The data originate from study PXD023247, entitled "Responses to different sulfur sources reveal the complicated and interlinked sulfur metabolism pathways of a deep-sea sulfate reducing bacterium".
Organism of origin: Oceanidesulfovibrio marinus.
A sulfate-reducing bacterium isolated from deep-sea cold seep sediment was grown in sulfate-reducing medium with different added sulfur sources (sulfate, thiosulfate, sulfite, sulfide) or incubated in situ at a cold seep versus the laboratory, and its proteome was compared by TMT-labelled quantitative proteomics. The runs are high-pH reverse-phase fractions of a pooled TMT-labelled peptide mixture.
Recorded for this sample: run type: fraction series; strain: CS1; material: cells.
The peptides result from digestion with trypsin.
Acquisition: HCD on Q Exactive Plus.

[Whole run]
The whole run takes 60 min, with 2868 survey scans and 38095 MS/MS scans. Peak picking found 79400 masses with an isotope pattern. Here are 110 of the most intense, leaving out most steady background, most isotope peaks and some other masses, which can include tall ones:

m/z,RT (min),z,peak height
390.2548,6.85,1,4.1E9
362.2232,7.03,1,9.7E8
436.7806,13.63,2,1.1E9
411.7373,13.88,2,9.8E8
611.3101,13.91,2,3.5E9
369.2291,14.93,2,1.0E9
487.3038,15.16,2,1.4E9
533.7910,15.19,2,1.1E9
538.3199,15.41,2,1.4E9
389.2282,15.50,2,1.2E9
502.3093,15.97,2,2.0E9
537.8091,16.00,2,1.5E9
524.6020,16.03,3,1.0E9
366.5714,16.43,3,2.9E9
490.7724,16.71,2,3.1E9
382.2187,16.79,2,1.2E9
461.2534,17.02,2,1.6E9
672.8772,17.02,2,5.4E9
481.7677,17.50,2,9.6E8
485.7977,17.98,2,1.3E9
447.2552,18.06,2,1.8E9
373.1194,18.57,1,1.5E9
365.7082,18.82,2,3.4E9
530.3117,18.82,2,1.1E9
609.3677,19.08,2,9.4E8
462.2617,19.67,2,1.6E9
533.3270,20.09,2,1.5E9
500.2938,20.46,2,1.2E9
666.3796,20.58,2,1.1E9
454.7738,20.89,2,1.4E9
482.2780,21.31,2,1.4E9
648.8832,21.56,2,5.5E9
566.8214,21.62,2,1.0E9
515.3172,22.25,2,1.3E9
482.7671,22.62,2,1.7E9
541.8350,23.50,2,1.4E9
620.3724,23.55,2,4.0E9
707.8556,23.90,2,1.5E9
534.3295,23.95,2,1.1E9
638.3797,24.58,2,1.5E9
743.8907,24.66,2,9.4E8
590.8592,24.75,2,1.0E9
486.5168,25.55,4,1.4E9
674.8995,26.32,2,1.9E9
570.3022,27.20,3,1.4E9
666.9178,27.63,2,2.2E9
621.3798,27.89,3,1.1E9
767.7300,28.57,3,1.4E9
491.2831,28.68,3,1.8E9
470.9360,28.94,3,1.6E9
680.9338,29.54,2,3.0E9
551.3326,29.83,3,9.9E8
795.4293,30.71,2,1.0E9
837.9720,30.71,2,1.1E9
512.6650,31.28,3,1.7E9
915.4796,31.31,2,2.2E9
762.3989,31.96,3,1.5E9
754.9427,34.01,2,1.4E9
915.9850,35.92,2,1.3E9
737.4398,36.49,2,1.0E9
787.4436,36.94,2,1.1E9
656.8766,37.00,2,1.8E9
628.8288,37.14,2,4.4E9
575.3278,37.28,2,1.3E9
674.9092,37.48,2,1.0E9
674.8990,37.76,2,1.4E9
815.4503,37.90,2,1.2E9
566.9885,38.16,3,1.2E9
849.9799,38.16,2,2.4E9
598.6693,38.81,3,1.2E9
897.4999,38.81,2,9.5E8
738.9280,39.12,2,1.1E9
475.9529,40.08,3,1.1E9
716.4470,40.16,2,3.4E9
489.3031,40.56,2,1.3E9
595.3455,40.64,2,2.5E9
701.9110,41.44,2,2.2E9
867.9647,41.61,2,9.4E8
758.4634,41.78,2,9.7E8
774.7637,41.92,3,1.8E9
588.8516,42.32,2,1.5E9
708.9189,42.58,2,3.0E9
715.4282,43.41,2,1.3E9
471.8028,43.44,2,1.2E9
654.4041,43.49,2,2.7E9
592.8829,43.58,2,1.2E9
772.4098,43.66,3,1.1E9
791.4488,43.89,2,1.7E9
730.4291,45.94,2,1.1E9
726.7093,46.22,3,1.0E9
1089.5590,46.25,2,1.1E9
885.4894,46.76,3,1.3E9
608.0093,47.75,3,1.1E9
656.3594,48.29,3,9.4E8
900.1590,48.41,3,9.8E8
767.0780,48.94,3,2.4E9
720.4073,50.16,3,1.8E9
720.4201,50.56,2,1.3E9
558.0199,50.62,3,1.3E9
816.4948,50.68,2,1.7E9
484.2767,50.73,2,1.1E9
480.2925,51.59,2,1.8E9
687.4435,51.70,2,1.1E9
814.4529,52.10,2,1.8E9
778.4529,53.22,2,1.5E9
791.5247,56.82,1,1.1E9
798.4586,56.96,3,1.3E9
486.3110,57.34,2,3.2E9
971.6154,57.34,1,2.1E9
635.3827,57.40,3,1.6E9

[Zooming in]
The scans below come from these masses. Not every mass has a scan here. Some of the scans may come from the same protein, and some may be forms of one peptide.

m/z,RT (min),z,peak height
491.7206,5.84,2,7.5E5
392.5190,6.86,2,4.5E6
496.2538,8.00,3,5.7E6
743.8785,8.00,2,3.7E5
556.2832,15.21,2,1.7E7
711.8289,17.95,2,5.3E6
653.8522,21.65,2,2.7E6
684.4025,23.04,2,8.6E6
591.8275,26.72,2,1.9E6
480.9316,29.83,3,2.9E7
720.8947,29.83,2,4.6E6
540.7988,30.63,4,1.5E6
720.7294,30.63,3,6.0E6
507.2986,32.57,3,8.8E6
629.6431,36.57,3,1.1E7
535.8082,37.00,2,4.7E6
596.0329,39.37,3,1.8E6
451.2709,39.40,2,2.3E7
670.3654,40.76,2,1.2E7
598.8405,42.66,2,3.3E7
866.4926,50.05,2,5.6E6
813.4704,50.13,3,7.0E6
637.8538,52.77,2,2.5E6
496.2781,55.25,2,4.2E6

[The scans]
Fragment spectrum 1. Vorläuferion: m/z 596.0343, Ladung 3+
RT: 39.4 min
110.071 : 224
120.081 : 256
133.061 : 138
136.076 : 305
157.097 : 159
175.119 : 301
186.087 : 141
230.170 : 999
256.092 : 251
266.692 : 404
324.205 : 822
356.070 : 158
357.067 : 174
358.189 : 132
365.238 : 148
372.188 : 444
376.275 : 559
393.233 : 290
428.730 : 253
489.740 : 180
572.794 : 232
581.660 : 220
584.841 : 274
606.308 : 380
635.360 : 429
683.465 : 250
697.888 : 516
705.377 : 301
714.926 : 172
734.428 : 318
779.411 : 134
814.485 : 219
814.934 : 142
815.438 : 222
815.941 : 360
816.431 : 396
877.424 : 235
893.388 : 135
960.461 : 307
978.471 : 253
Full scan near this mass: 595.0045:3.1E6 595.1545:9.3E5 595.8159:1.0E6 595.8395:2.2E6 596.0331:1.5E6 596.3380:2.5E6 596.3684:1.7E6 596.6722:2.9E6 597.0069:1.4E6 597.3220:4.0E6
Plausible peptides:
* (tmt)-QVLLIVEDDRK(tmt) (98%)
Fragment annotation:
230.170 whole tag
266.692 y2++
324.205 y3++
376.275 y1+
683.465 b4+

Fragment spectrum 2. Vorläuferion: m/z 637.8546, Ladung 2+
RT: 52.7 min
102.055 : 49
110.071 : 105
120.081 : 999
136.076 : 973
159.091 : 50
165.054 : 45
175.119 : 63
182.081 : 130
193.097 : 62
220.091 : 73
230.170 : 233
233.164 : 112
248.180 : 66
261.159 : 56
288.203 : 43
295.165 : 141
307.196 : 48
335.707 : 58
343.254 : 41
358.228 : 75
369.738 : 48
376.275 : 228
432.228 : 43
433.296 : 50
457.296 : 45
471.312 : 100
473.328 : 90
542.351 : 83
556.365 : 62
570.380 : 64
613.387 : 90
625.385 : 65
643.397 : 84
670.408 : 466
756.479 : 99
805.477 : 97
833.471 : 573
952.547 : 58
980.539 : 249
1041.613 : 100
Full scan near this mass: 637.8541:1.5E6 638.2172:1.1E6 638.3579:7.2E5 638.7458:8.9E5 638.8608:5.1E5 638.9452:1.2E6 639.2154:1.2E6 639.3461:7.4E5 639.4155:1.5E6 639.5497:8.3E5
Plausible peptides:
* (tmt)-QIAAGYFLY (99%)
Fragment annotation:
120.081 imm. F
136.076 imm. Y
182.081 y1+
230.170 whole tag
233.164 int(FL-CO)
261.159 int(FL)
295.165 y2+
358.228 b1+
471.312 b2+
542.351 b3+
613.387 b4+
670.408 b5+
805.477 a6+
833.471 b6+
952.547 a7+
980.539 b7+

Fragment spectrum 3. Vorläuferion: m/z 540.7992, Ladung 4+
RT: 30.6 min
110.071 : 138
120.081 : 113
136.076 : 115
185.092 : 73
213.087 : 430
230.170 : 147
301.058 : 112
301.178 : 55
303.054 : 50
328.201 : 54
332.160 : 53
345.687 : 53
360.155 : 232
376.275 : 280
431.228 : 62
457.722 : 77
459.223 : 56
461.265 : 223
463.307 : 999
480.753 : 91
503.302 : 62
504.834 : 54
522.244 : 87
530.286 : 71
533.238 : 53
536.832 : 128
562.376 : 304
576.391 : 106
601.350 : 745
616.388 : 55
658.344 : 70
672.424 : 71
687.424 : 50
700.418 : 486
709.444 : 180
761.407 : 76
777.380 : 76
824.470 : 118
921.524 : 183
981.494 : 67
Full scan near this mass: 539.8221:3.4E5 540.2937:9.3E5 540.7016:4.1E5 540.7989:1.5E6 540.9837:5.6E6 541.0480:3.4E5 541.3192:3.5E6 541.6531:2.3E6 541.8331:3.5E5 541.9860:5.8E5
Plausible peptides:
* (tmt)-SSVIAASPGYLDEHGAK(tmt) (90%)
Fragment annotation:
110.071 imm. H
136.076 imm. Y
230.170 whole tag
376.275 y1+
503.302 b3+
616.388 b4+
658.344 y10++
687.424 b5+

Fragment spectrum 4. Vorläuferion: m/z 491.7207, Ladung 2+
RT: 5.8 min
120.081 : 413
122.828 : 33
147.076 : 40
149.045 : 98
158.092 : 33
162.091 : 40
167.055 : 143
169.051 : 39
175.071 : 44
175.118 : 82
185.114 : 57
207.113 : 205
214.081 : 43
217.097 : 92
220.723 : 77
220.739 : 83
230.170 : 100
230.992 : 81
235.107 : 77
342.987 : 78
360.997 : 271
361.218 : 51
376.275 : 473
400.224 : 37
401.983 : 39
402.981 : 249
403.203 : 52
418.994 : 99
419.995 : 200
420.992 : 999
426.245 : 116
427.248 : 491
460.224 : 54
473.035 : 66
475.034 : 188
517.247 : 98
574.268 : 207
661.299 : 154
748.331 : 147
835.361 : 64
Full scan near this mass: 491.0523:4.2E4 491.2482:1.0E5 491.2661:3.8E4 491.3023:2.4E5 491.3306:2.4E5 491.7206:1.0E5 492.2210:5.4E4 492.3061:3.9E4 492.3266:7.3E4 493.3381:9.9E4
Plausible peptides: not identified

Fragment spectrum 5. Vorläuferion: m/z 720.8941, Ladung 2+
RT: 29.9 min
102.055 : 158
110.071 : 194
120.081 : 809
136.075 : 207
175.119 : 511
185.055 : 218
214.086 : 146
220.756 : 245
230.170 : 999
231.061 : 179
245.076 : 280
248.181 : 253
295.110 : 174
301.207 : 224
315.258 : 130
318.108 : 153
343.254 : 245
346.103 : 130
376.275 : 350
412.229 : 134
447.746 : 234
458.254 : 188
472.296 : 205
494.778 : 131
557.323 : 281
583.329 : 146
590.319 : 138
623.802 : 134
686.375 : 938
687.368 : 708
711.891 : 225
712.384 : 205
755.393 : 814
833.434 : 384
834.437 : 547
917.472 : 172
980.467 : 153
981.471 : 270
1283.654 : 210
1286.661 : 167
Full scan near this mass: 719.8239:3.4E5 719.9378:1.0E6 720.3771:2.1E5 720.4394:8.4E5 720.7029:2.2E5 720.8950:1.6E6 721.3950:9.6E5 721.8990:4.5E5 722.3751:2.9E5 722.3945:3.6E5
Plausible peptides:
* (tmt)-LEVDHAWVSR (99%)
Fragment annotation:
102.055 imm. E
110.071 imm. H
175.119 y1+
230.170 whole tag
315.258 a1+
343.254 b1+
412.229 b5++
447.746 b6++
472.296 b2+
590.319 b8++
711.891 prec-H2O++
712.384 prec-NH3++
755.393 y6+

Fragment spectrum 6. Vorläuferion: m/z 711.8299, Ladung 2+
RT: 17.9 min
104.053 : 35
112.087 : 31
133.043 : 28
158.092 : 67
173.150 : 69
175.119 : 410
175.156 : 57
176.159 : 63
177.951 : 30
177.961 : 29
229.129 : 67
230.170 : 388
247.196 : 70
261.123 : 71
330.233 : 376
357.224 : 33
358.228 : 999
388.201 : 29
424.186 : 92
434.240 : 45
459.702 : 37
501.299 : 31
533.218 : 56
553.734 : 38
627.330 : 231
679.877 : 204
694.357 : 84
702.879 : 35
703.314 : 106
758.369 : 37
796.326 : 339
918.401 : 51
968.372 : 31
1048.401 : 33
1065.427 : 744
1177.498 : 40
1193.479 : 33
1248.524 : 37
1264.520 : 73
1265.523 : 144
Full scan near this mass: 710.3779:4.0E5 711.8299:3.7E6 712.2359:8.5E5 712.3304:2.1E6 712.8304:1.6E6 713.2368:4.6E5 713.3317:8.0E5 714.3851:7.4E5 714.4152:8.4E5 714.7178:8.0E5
Plausible peptides:
* (tmt)-QPGDMC(cam)MGAAR (99%)
Fragment annotation:
104.053 imm. M
112.087 imm. R-NH3
133.043 imm. C(cam)
158.092 y1-NH3+
175.119 y1+
229.129 y2-NH3+
230.170 whole tag
330.233 a1+
358.228 b1+
533.218 y10++
627.330 b4+
703.314 prec-NH3++
758.369 b5+
796.326 y7+
918.401 b6+
968.372 y9+
1048.401 y10-NH3+
1065.427 y10+
1177.498 b9+

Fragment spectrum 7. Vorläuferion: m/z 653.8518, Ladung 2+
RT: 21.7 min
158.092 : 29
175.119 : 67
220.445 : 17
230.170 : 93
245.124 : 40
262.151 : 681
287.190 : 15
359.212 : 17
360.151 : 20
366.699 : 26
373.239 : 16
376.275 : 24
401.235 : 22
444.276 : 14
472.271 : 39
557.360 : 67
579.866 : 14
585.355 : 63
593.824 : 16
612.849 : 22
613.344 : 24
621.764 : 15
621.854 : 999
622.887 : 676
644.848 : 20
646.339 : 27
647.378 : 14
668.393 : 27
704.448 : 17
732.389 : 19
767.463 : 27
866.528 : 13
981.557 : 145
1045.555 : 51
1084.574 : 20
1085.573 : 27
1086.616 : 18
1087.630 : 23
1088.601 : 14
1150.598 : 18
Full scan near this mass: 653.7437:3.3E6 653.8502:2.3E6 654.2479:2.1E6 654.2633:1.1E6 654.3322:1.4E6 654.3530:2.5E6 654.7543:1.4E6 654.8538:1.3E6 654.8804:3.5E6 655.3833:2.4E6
Plausible peptides:
* (tmt)-GNAIM(ox)VVDSR (99%)
Fragment annotation:
158.092 y1-NH3+
175.119 y1+
230.170 whole tag
245.124 y2-NH3+
262.151 y2+
287.190 b1+
360.151 y3-NH3+
373.239 a2+
401.235 b2+
444.276 a3+
472.271 b3+
557.360 a4+
585.355 b4+
621.854 prec-CH4SO++
644.848 prec-H2O++
668.393 b5-CH4SO+
732.389 b5+
767.463 b6-CH4SO+
866.528 b7-CH4SO+
981.557 b8-CH4SO+
1045.555 b8+

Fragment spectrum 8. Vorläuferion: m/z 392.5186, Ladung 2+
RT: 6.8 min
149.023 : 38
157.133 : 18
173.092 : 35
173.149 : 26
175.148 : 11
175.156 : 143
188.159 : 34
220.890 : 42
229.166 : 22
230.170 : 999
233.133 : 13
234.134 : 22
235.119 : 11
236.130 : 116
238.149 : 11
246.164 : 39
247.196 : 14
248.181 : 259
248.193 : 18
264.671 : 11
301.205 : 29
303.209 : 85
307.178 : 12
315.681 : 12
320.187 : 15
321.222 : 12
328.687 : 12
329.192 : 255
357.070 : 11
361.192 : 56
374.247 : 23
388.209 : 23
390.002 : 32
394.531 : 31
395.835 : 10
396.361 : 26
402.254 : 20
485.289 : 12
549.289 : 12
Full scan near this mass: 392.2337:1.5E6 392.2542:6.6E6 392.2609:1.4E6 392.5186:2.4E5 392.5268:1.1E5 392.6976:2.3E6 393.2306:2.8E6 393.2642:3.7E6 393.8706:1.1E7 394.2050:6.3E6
Plausible peptides: no confident match

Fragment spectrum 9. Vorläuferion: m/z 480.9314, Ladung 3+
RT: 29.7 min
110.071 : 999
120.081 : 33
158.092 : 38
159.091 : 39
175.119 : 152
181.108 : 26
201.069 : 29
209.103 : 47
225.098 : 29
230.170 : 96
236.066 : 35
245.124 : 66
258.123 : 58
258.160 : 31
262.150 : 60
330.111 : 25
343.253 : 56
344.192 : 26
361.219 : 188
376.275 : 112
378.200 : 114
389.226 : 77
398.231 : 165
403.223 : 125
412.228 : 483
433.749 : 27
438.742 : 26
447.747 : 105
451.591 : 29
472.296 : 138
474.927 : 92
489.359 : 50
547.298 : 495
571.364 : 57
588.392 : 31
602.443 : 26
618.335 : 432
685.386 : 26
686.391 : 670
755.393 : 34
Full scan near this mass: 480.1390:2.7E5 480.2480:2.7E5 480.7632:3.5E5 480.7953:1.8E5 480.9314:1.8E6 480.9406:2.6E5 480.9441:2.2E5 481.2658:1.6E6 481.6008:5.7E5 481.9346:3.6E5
The same neutral mass as scan 5, at another charge and at about the same time. Recurring here: scan 5's b1+, b2+, b5++, b6++, y1+ and y6+.
Plausible peptides:
* (tmt)-LEVDHAWVSR (99%)
Fragment annotation:
110.071 imm. H
158.092 y1-NH3+
159.091 imm. W
175.119 y1+
181.108 int(HA-CO)
209.103 int(HA)
230.170 whole tag
245.124 y2-NH3+
258.123 int(AW)
262.150 y2+
343.253 b1+
344.192 y3-NH3+
361.219 y3+
378.200 y6++
403.223 b5-H2O++
412.228 b5++
438.742 b6-H2O++
447.747 b6++
472.296 b2+
474.927 prec-H2O+++
547.298 y4+
571.364 b3+
618.335 y5+
686.391 b4+
755.393 y6+

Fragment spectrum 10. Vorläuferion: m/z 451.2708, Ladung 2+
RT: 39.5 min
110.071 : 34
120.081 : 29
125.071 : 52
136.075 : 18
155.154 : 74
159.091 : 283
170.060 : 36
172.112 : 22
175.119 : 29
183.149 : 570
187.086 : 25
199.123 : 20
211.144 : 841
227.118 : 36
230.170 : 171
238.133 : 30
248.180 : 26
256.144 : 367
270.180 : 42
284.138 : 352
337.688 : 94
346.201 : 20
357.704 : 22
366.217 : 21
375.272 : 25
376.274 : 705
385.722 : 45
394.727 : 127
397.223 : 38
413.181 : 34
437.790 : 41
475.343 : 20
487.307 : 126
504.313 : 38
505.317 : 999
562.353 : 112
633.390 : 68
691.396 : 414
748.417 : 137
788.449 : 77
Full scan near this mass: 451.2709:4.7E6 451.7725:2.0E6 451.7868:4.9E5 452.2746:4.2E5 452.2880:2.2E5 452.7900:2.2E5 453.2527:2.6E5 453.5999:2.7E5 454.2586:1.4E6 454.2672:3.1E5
Plausible peptides: no confident match

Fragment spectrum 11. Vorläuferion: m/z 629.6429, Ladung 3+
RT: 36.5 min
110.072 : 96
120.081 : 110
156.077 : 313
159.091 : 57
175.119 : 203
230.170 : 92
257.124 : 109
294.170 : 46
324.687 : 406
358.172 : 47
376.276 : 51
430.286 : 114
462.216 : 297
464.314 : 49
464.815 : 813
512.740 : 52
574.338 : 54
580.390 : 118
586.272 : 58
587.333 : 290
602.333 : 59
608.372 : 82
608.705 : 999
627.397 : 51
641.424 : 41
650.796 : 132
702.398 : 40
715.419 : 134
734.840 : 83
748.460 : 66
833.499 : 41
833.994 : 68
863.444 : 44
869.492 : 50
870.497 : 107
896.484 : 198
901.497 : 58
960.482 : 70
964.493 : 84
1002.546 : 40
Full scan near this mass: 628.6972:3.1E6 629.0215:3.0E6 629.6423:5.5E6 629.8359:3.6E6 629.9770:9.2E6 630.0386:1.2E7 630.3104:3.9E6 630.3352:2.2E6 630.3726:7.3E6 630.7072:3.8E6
Plausible peptides:
* (tmt)-RFDC(cam)DTFEPAMLR (99%)
Fragment annotation:
120.081 imm. F
175.119 y1+
230.170 whole tag
294.170 y5++
324.687 b3++
462.216 b5++
512.740 b6++
586.272 b7++
587.333 y5+
650.796 b8++
734.840 b10++
863.444 y7+
964.493 y8+

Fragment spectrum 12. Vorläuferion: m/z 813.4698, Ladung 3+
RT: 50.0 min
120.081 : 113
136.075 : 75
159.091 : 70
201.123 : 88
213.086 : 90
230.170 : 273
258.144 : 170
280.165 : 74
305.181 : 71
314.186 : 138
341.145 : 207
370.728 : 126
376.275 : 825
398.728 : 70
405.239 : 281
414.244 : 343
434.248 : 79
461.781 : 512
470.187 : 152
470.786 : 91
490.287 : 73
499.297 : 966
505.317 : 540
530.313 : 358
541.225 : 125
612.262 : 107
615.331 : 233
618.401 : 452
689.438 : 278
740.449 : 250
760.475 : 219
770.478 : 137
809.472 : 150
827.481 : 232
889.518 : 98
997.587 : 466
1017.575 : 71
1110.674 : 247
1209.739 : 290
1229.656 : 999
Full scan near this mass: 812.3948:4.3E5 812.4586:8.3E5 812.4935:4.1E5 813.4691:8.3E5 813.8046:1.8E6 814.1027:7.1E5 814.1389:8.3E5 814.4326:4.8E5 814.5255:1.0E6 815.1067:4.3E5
Plausible peptides:
* (tmt)-AGATPISLGLVPDQEAALEK(tmt) (99%)
Fragment annotation:
201.123 int(IS)
213.086 int(PD)
230.170 whole tag
258.144 int(SLG)
341.145 int(PDQ)
376.275 y1+
470.187 int(PDQE)
505.317 y2+
530.313 b4+
541.225 int(PDQEA)
612.262 int(PDQEAA)
615.331 y9++
618.401 y3+
689.438 y4+
740.449 b6+
760.475 y5+
809.472 b7-H2O+
827.481 b7+
889.518 y6+
997.587 b9+
1017.575 y7+
1110.674 b10+
1209.739 b11+
1229.656 y9+

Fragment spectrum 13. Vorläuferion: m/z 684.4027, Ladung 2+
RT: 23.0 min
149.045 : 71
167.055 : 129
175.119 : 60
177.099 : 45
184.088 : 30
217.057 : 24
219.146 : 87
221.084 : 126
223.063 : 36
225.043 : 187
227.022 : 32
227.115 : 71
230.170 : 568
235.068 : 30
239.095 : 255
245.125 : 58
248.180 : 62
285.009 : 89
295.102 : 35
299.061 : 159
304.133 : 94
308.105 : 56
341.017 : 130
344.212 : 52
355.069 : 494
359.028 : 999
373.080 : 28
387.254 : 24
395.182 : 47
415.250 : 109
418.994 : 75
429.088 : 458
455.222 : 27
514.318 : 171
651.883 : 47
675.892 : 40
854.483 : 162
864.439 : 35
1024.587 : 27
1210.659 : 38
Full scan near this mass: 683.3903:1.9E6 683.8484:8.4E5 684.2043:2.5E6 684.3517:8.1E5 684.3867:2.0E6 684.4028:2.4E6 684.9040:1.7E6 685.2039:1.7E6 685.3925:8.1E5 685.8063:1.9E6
Plausible peptides:
* (tmt)-NAVPAQVAGVGR (55%)
* something unlisted (45%)
Fragment annotation:
175.119 y1+
230.170 whole tag
344.212 b1+
387.254 a2+
415.250 b2+
514.318 b3+
675.892 prec-NH3++
854.483 y9+
1024.587 y11+

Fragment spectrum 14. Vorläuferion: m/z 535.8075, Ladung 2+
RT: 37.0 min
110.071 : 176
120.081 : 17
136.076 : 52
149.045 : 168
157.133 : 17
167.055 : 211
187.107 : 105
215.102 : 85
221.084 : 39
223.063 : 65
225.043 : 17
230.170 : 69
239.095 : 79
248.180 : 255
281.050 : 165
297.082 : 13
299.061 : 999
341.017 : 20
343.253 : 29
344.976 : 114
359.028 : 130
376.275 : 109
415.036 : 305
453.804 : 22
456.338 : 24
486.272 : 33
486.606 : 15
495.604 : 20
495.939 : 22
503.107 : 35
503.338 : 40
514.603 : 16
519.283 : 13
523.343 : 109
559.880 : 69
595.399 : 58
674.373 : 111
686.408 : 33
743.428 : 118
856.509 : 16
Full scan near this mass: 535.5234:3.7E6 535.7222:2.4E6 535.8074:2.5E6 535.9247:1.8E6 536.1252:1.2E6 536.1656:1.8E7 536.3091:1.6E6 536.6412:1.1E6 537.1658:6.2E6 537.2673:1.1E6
Plausible peptides:
* DVIGYFK(tmt) (90%)
Fragment annotation:
120.081 imm. F
136.076 imm. Y
187.107 a2+
215.102 b2+
230.170 whole tag
376.275 y1+
523.343 y2+
686.408 y3+
743.428 y4+
856.509 y5+

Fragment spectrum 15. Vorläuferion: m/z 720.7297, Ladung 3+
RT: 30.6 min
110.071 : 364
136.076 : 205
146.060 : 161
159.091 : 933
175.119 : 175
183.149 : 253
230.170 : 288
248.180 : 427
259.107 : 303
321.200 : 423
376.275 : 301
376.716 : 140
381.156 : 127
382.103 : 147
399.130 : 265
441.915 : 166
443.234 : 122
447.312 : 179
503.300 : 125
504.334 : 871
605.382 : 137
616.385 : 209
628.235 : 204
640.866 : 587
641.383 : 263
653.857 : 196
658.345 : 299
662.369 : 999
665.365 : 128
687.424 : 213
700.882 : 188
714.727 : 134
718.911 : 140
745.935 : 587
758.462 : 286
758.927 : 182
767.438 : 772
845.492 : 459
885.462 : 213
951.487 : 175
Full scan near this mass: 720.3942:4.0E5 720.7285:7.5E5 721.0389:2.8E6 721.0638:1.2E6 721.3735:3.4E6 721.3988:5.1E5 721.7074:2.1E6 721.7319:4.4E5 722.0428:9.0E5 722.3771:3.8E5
Same neutral mass as scan 3, at another charge and at about the same time. Recurring here: scan 3's b3+, b4+, b5+, y1+ and y10++.
Plausible peptides:
* (tmt)-SSVIAASPGYLDEHGAK(tmt) (99%)
Fragment annotation:
110.071 imm. H
136.076 imm. Y
230.170 whole tag
321.200 y4++
376.275 y1+
376.716 y5-H2O++
443.234 y6++
447.312 y2+
503.300 b3+
504.334 y3+
616.385 b4+
658.345 y10++
687.424 b5+
714.727 prec-H2O+++
758.462 b6+
845.492 b7+
885.462 y6+

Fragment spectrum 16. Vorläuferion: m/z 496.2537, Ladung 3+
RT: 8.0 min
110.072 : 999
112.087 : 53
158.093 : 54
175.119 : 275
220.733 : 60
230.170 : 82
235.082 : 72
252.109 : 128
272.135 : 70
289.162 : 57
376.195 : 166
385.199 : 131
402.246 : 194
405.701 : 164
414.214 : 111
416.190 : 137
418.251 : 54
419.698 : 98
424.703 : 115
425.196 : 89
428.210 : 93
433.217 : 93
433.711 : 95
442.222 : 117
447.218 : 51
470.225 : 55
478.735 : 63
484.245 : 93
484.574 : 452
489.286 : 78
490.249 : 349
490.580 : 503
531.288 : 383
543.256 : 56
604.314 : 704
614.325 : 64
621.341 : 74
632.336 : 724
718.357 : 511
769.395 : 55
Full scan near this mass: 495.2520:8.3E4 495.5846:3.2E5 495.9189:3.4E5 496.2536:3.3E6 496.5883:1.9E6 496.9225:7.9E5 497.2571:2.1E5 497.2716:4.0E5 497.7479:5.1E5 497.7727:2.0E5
Plausible peptides:
* (tmt)-STADNHTELNR (99%)
Fragment annotation:
110.072 imm. H
112.087 imm. R-NH3
158.093 y1-NH3+
175.119 y1+
230.170 whole tag
252.109 int(NH)
272.135 y2-NH3+
289.162 y2+
376.195 y6-H2O++
385.199 y6++
402.246 y3+
418.251 b2+
419.698 b6-NH3++
428.210 b6++
433.217 y7-H2O++
433.711 y7-NH3++
442.222 y7++
470.225 b7-NH3++
478.735 b7++
489.286 b3+
490.249 prec-H2O+++
490.580 prec-NH3+++
531.288 y4+
543.256 b8++
604.314 b4+
614.325 y5-H2O+
632.336 y5+
718.357 b5+
769.395 y6+

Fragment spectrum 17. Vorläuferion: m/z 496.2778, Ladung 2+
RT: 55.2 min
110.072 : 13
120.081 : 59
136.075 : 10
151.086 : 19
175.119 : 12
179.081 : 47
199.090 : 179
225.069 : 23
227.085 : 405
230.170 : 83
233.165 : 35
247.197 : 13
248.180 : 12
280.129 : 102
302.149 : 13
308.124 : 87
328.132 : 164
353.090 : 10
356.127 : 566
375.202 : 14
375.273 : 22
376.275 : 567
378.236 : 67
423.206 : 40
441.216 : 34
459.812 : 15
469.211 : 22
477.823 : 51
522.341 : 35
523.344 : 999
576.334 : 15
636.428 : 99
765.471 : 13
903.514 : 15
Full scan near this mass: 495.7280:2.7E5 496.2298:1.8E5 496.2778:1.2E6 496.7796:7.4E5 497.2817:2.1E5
Plausible peptides: no reliable match

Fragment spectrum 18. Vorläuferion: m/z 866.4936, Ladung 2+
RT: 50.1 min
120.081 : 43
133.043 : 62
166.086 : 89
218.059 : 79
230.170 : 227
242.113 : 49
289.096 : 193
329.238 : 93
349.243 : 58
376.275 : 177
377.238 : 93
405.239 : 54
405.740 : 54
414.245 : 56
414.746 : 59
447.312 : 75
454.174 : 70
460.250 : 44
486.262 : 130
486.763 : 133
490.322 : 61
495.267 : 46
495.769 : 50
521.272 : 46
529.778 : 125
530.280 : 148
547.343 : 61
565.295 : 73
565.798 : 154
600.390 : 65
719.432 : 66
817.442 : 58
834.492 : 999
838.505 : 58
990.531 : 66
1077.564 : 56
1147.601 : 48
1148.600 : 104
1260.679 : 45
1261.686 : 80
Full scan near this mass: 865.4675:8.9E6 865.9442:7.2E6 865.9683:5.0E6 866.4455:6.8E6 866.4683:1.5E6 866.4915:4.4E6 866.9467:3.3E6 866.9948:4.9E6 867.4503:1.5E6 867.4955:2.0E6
Plausible peptides:
* (tmt)-FLGM(ox)EFTTLAK(tmt) (90%)
Fragment annotation:
120.081 imm. F
230.170 whole tag
349.243 a1+
376.275 y1+
377.238 b1+
447.312 y2+
490.322 b2+
547.343 b3+
834.492 prec-CH4SO++

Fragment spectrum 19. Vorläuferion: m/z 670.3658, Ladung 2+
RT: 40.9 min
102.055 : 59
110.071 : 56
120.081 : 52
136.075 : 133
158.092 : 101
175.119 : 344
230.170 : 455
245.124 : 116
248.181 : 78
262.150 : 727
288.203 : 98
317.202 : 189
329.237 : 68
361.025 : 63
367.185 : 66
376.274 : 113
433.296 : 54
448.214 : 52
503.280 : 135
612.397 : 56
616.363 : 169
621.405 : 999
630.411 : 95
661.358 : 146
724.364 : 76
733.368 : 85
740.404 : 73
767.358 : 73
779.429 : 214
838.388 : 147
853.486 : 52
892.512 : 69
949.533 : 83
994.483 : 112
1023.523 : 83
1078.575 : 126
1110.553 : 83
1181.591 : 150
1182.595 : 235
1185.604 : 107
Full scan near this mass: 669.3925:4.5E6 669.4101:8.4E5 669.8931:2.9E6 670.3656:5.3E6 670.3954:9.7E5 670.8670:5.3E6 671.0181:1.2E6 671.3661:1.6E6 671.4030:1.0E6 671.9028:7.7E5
Plausible peptides:
* (tmt)-SWLYLGESR (99%)
Fragment annotation:
102.055 imm. E
136.075 imm. Y
158.092 y1-NH3+
175.119 y1+
230.170 whole tag
245.124 y2-NH3+
262.150 y2+
317.202 b1+
448.214 y4+
503.280 b2+
616.363 b3+
661.358 prec-H2O++
724.364 y6+
779.429 b4+
892.512 b5+
949.533 b6+
1023.523 y8+
1078.575 b7+

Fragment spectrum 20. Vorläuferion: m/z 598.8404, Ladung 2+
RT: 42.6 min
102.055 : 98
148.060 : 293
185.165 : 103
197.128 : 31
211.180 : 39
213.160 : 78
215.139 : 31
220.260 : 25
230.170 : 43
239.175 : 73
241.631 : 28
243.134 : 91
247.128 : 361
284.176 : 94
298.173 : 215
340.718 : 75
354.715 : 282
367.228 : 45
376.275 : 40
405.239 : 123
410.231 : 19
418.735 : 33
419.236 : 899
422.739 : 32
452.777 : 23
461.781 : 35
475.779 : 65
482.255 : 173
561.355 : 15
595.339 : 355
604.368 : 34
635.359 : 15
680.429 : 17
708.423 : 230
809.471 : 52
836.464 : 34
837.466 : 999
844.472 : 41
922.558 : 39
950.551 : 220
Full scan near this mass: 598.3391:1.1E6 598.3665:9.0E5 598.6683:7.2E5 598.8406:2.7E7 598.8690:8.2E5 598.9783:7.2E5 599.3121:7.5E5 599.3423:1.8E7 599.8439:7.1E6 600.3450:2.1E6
Plausible peptides:
* (tmt)-HDLLEIVE (99%)
Fragment annotation:
102.055 imm. E
148.060 y1+
185.165 int(IV-CO)
213.160 int(IV)
215.139 int(LE-CO)
230.170 whole tag
243.134 int(LE)
247.128 y2+
354.715 b4++
367.228 b1+
410.231 b5-H2O++
419.236 b5++
475.779 b6++
482.255 b2+
595.339 b3+
680.429 a4+
708.423 b4+
809.471 a5+
837.466 b5+
922.558 a6+
950.551 b6+

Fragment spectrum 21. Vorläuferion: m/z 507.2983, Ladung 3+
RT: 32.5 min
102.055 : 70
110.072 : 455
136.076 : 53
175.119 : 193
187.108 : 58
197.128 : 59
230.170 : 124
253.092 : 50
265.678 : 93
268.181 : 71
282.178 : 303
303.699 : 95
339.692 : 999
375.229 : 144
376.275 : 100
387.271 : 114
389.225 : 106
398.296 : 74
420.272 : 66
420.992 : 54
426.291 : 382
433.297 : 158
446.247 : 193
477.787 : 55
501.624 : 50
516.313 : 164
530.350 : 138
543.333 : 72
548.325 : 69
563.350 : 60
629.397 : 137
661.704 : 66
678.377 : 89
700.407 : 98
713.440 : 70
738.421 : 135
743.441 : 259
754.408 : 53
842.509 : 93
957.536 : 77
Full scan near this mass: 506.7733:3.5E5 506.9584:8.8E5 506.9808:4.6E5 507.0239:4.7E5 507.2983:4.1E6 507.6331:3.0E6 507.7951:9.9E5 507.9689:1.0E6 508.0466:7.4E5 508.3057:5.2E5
Plausible peptides:
* (tmt)-PVHDVNLELVR (99%)
Fragment annotation:
102.055 imm. E
110.072 imm. H
175.119 y1+
230.170 whole tag
253.092 int(HD)
282.178 b3++
339.692 b4++
387.271 y3+
389.225 b5++
398.296 a2+
426.291 b2+
446.247 b6++
501.624 prec-NH3+++
516.313 y4+
563.350 b3+
629.397 y5+
678.377 b4+
743.441 y6+
842.509 y7+
957.536 y8+

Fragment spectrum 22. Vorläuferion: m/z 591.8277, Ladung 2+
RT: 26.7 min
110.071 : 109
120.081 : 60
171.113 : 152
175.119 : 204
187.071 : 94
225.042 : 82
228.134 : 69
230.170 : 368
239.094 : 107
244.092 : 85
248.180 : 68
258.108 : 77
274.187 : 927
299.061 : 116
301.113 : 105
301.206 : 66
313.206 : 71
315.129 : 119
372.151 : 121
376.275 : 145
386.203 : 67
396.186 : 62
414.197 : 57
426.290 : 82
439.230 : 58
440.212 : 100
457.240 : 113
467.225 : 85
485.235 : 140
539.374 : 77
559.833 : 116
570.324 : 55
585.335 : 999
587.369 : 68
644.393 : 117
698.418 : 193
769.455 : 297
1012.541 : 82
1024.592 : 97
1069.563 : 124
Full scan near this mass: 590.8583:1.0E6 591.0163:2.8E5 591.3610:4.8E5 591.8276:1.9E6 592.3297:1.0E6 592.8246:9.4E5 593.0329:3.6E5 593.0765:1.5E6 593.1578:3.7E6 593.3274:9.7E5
Plausible peptides:
* LGGGEAIPVDVR (99%)
Fragment annotation:
171.113 b2+
175.119 y1+
187.071 int(GE)
228.134 b3+
244.092 int(GGE)
258.108 int(GEA)
274.187 y2+
301.113 int(GGGE)
315.129 int(GGEA)
386.203 a5+
396.186 b5-H2O+
414.197 b5+
457.240 a6+
467.225 b6-H2O+
485.235 b6+
585.335 y5+
698.418 y6+
769.455 y7+
1012.541 y10+
1069.563 y11+

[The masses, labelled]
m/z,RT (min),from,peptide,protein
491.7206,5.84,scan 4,unknown,-
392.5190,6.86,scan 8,unknown,-
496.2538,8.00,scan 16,(tmt)-STADNHTELNR,Pyruvate ferredoxin oxidoreductase (A0ABX6NDV6)
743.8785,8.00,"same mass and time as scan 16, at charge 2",(tmt)-STADNHTELNR,Pyruvate ferredoxin oxidoreductase (A0ABX6NDV6)
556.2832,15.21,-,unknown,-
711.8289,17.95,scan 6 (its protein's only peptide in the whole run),(tmt)-QPGDMC(cam)MGAAR,DUF4392 domain-containing protein (A0A6P1ZDL1) (rests on one peptide)
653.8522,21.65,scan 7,(tmt)-GNAIM(ox)VVDSR,fliM
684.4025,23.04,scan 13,(tmt)-NAVPAQVAGVGR (uncertain),"hisD, if the peptide is right"
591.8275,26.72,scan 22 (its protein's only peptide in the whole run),LGGGEAIPVDVR,DNA-binding transcriptional regulator NtrC (A0ABX6NGC6) (rests on one peptide)
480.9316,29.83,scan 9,(tmt)-LEVDHAWVSR,fliM
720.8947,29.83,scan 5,(tmt)-LEVDHAWVSR,fliM
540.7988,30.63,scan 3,(tmt)-SSVIAASPGYLDEHGAK(tmt),hisD
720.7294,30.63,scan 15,(tmt)-SSVIAASPGYLDEHGAK(tmt),hisD
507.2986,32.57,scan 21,(tmt)-PVHDVNLELVR,fliM
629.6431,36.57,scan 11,(tmt)-RFDC(cam)DTFEPAMLR,hisD
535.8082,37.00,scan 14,DVIGYFK(tmt),fbp
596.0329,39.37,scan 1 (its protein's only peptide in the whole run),(tmt)-QVLLIVEDDRK(tmt),Response regulator (A0A6P1ZGJ9) (rests on one peptide)
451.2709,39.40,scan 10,unknown,-
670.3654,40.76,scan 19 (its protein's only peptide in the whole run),(tmt)-SWLYLGESR,O-antigen ligase family protein (A0ABX6NN92) (rests on one peptide)
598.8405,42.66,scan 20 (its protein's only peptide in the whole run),(tmt)-HDLLEIVE,Glycosyltransferase family 4 protein (A0ABX6NC10) (rests on one peptide)
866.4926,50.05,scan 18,(tmt)-FLGM(ox)EFTTLAK(tmt),Pyruvate ferredoxin oxidoreductase (A0ABX6NDV6)
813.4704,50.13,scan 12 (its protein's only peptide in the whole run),(tmt)-AGATPISLGLVPDQEAALEK(tmt),Molybdopterin molybdenumtransferase (A0ABX6NDJ7) (rests on one peptide)
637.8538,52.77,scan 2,(tmt)-QIAAGYFLY,fbp
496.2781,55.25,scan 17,unknown,-

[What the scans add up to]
- Scans 2 and 14: 2 peptides of Fructose-1,6-bisphosphatase class 1 (fbp, A0A6P1ZK35). These scans cover residues 159-167 and 225-231 of its 341 residues.
- Scans 3, 11 and 15: 2 peptides of Histidinol dehydrogenase (hisD, A0ABX6NEK1). These scans cover residues 56-68 and 400-416 of its 439 residues. Scan 13 may belong here too.
- Scans 5, 7, 9 and 21: 3 peptides of Flagellar motor switch protein FliM (fliM, A0A6P1ZF05). These scans cover residues 112-121, 170-180 and 238-247 of its 326 residues.
- Scans 16 and 18: 2 peptides of Pyruvate ferredoxin oxidoreductase (E8L03_02030, A0ABX6NDV6). These scans cover residues 2-12 and 117-127 of its 210 residues.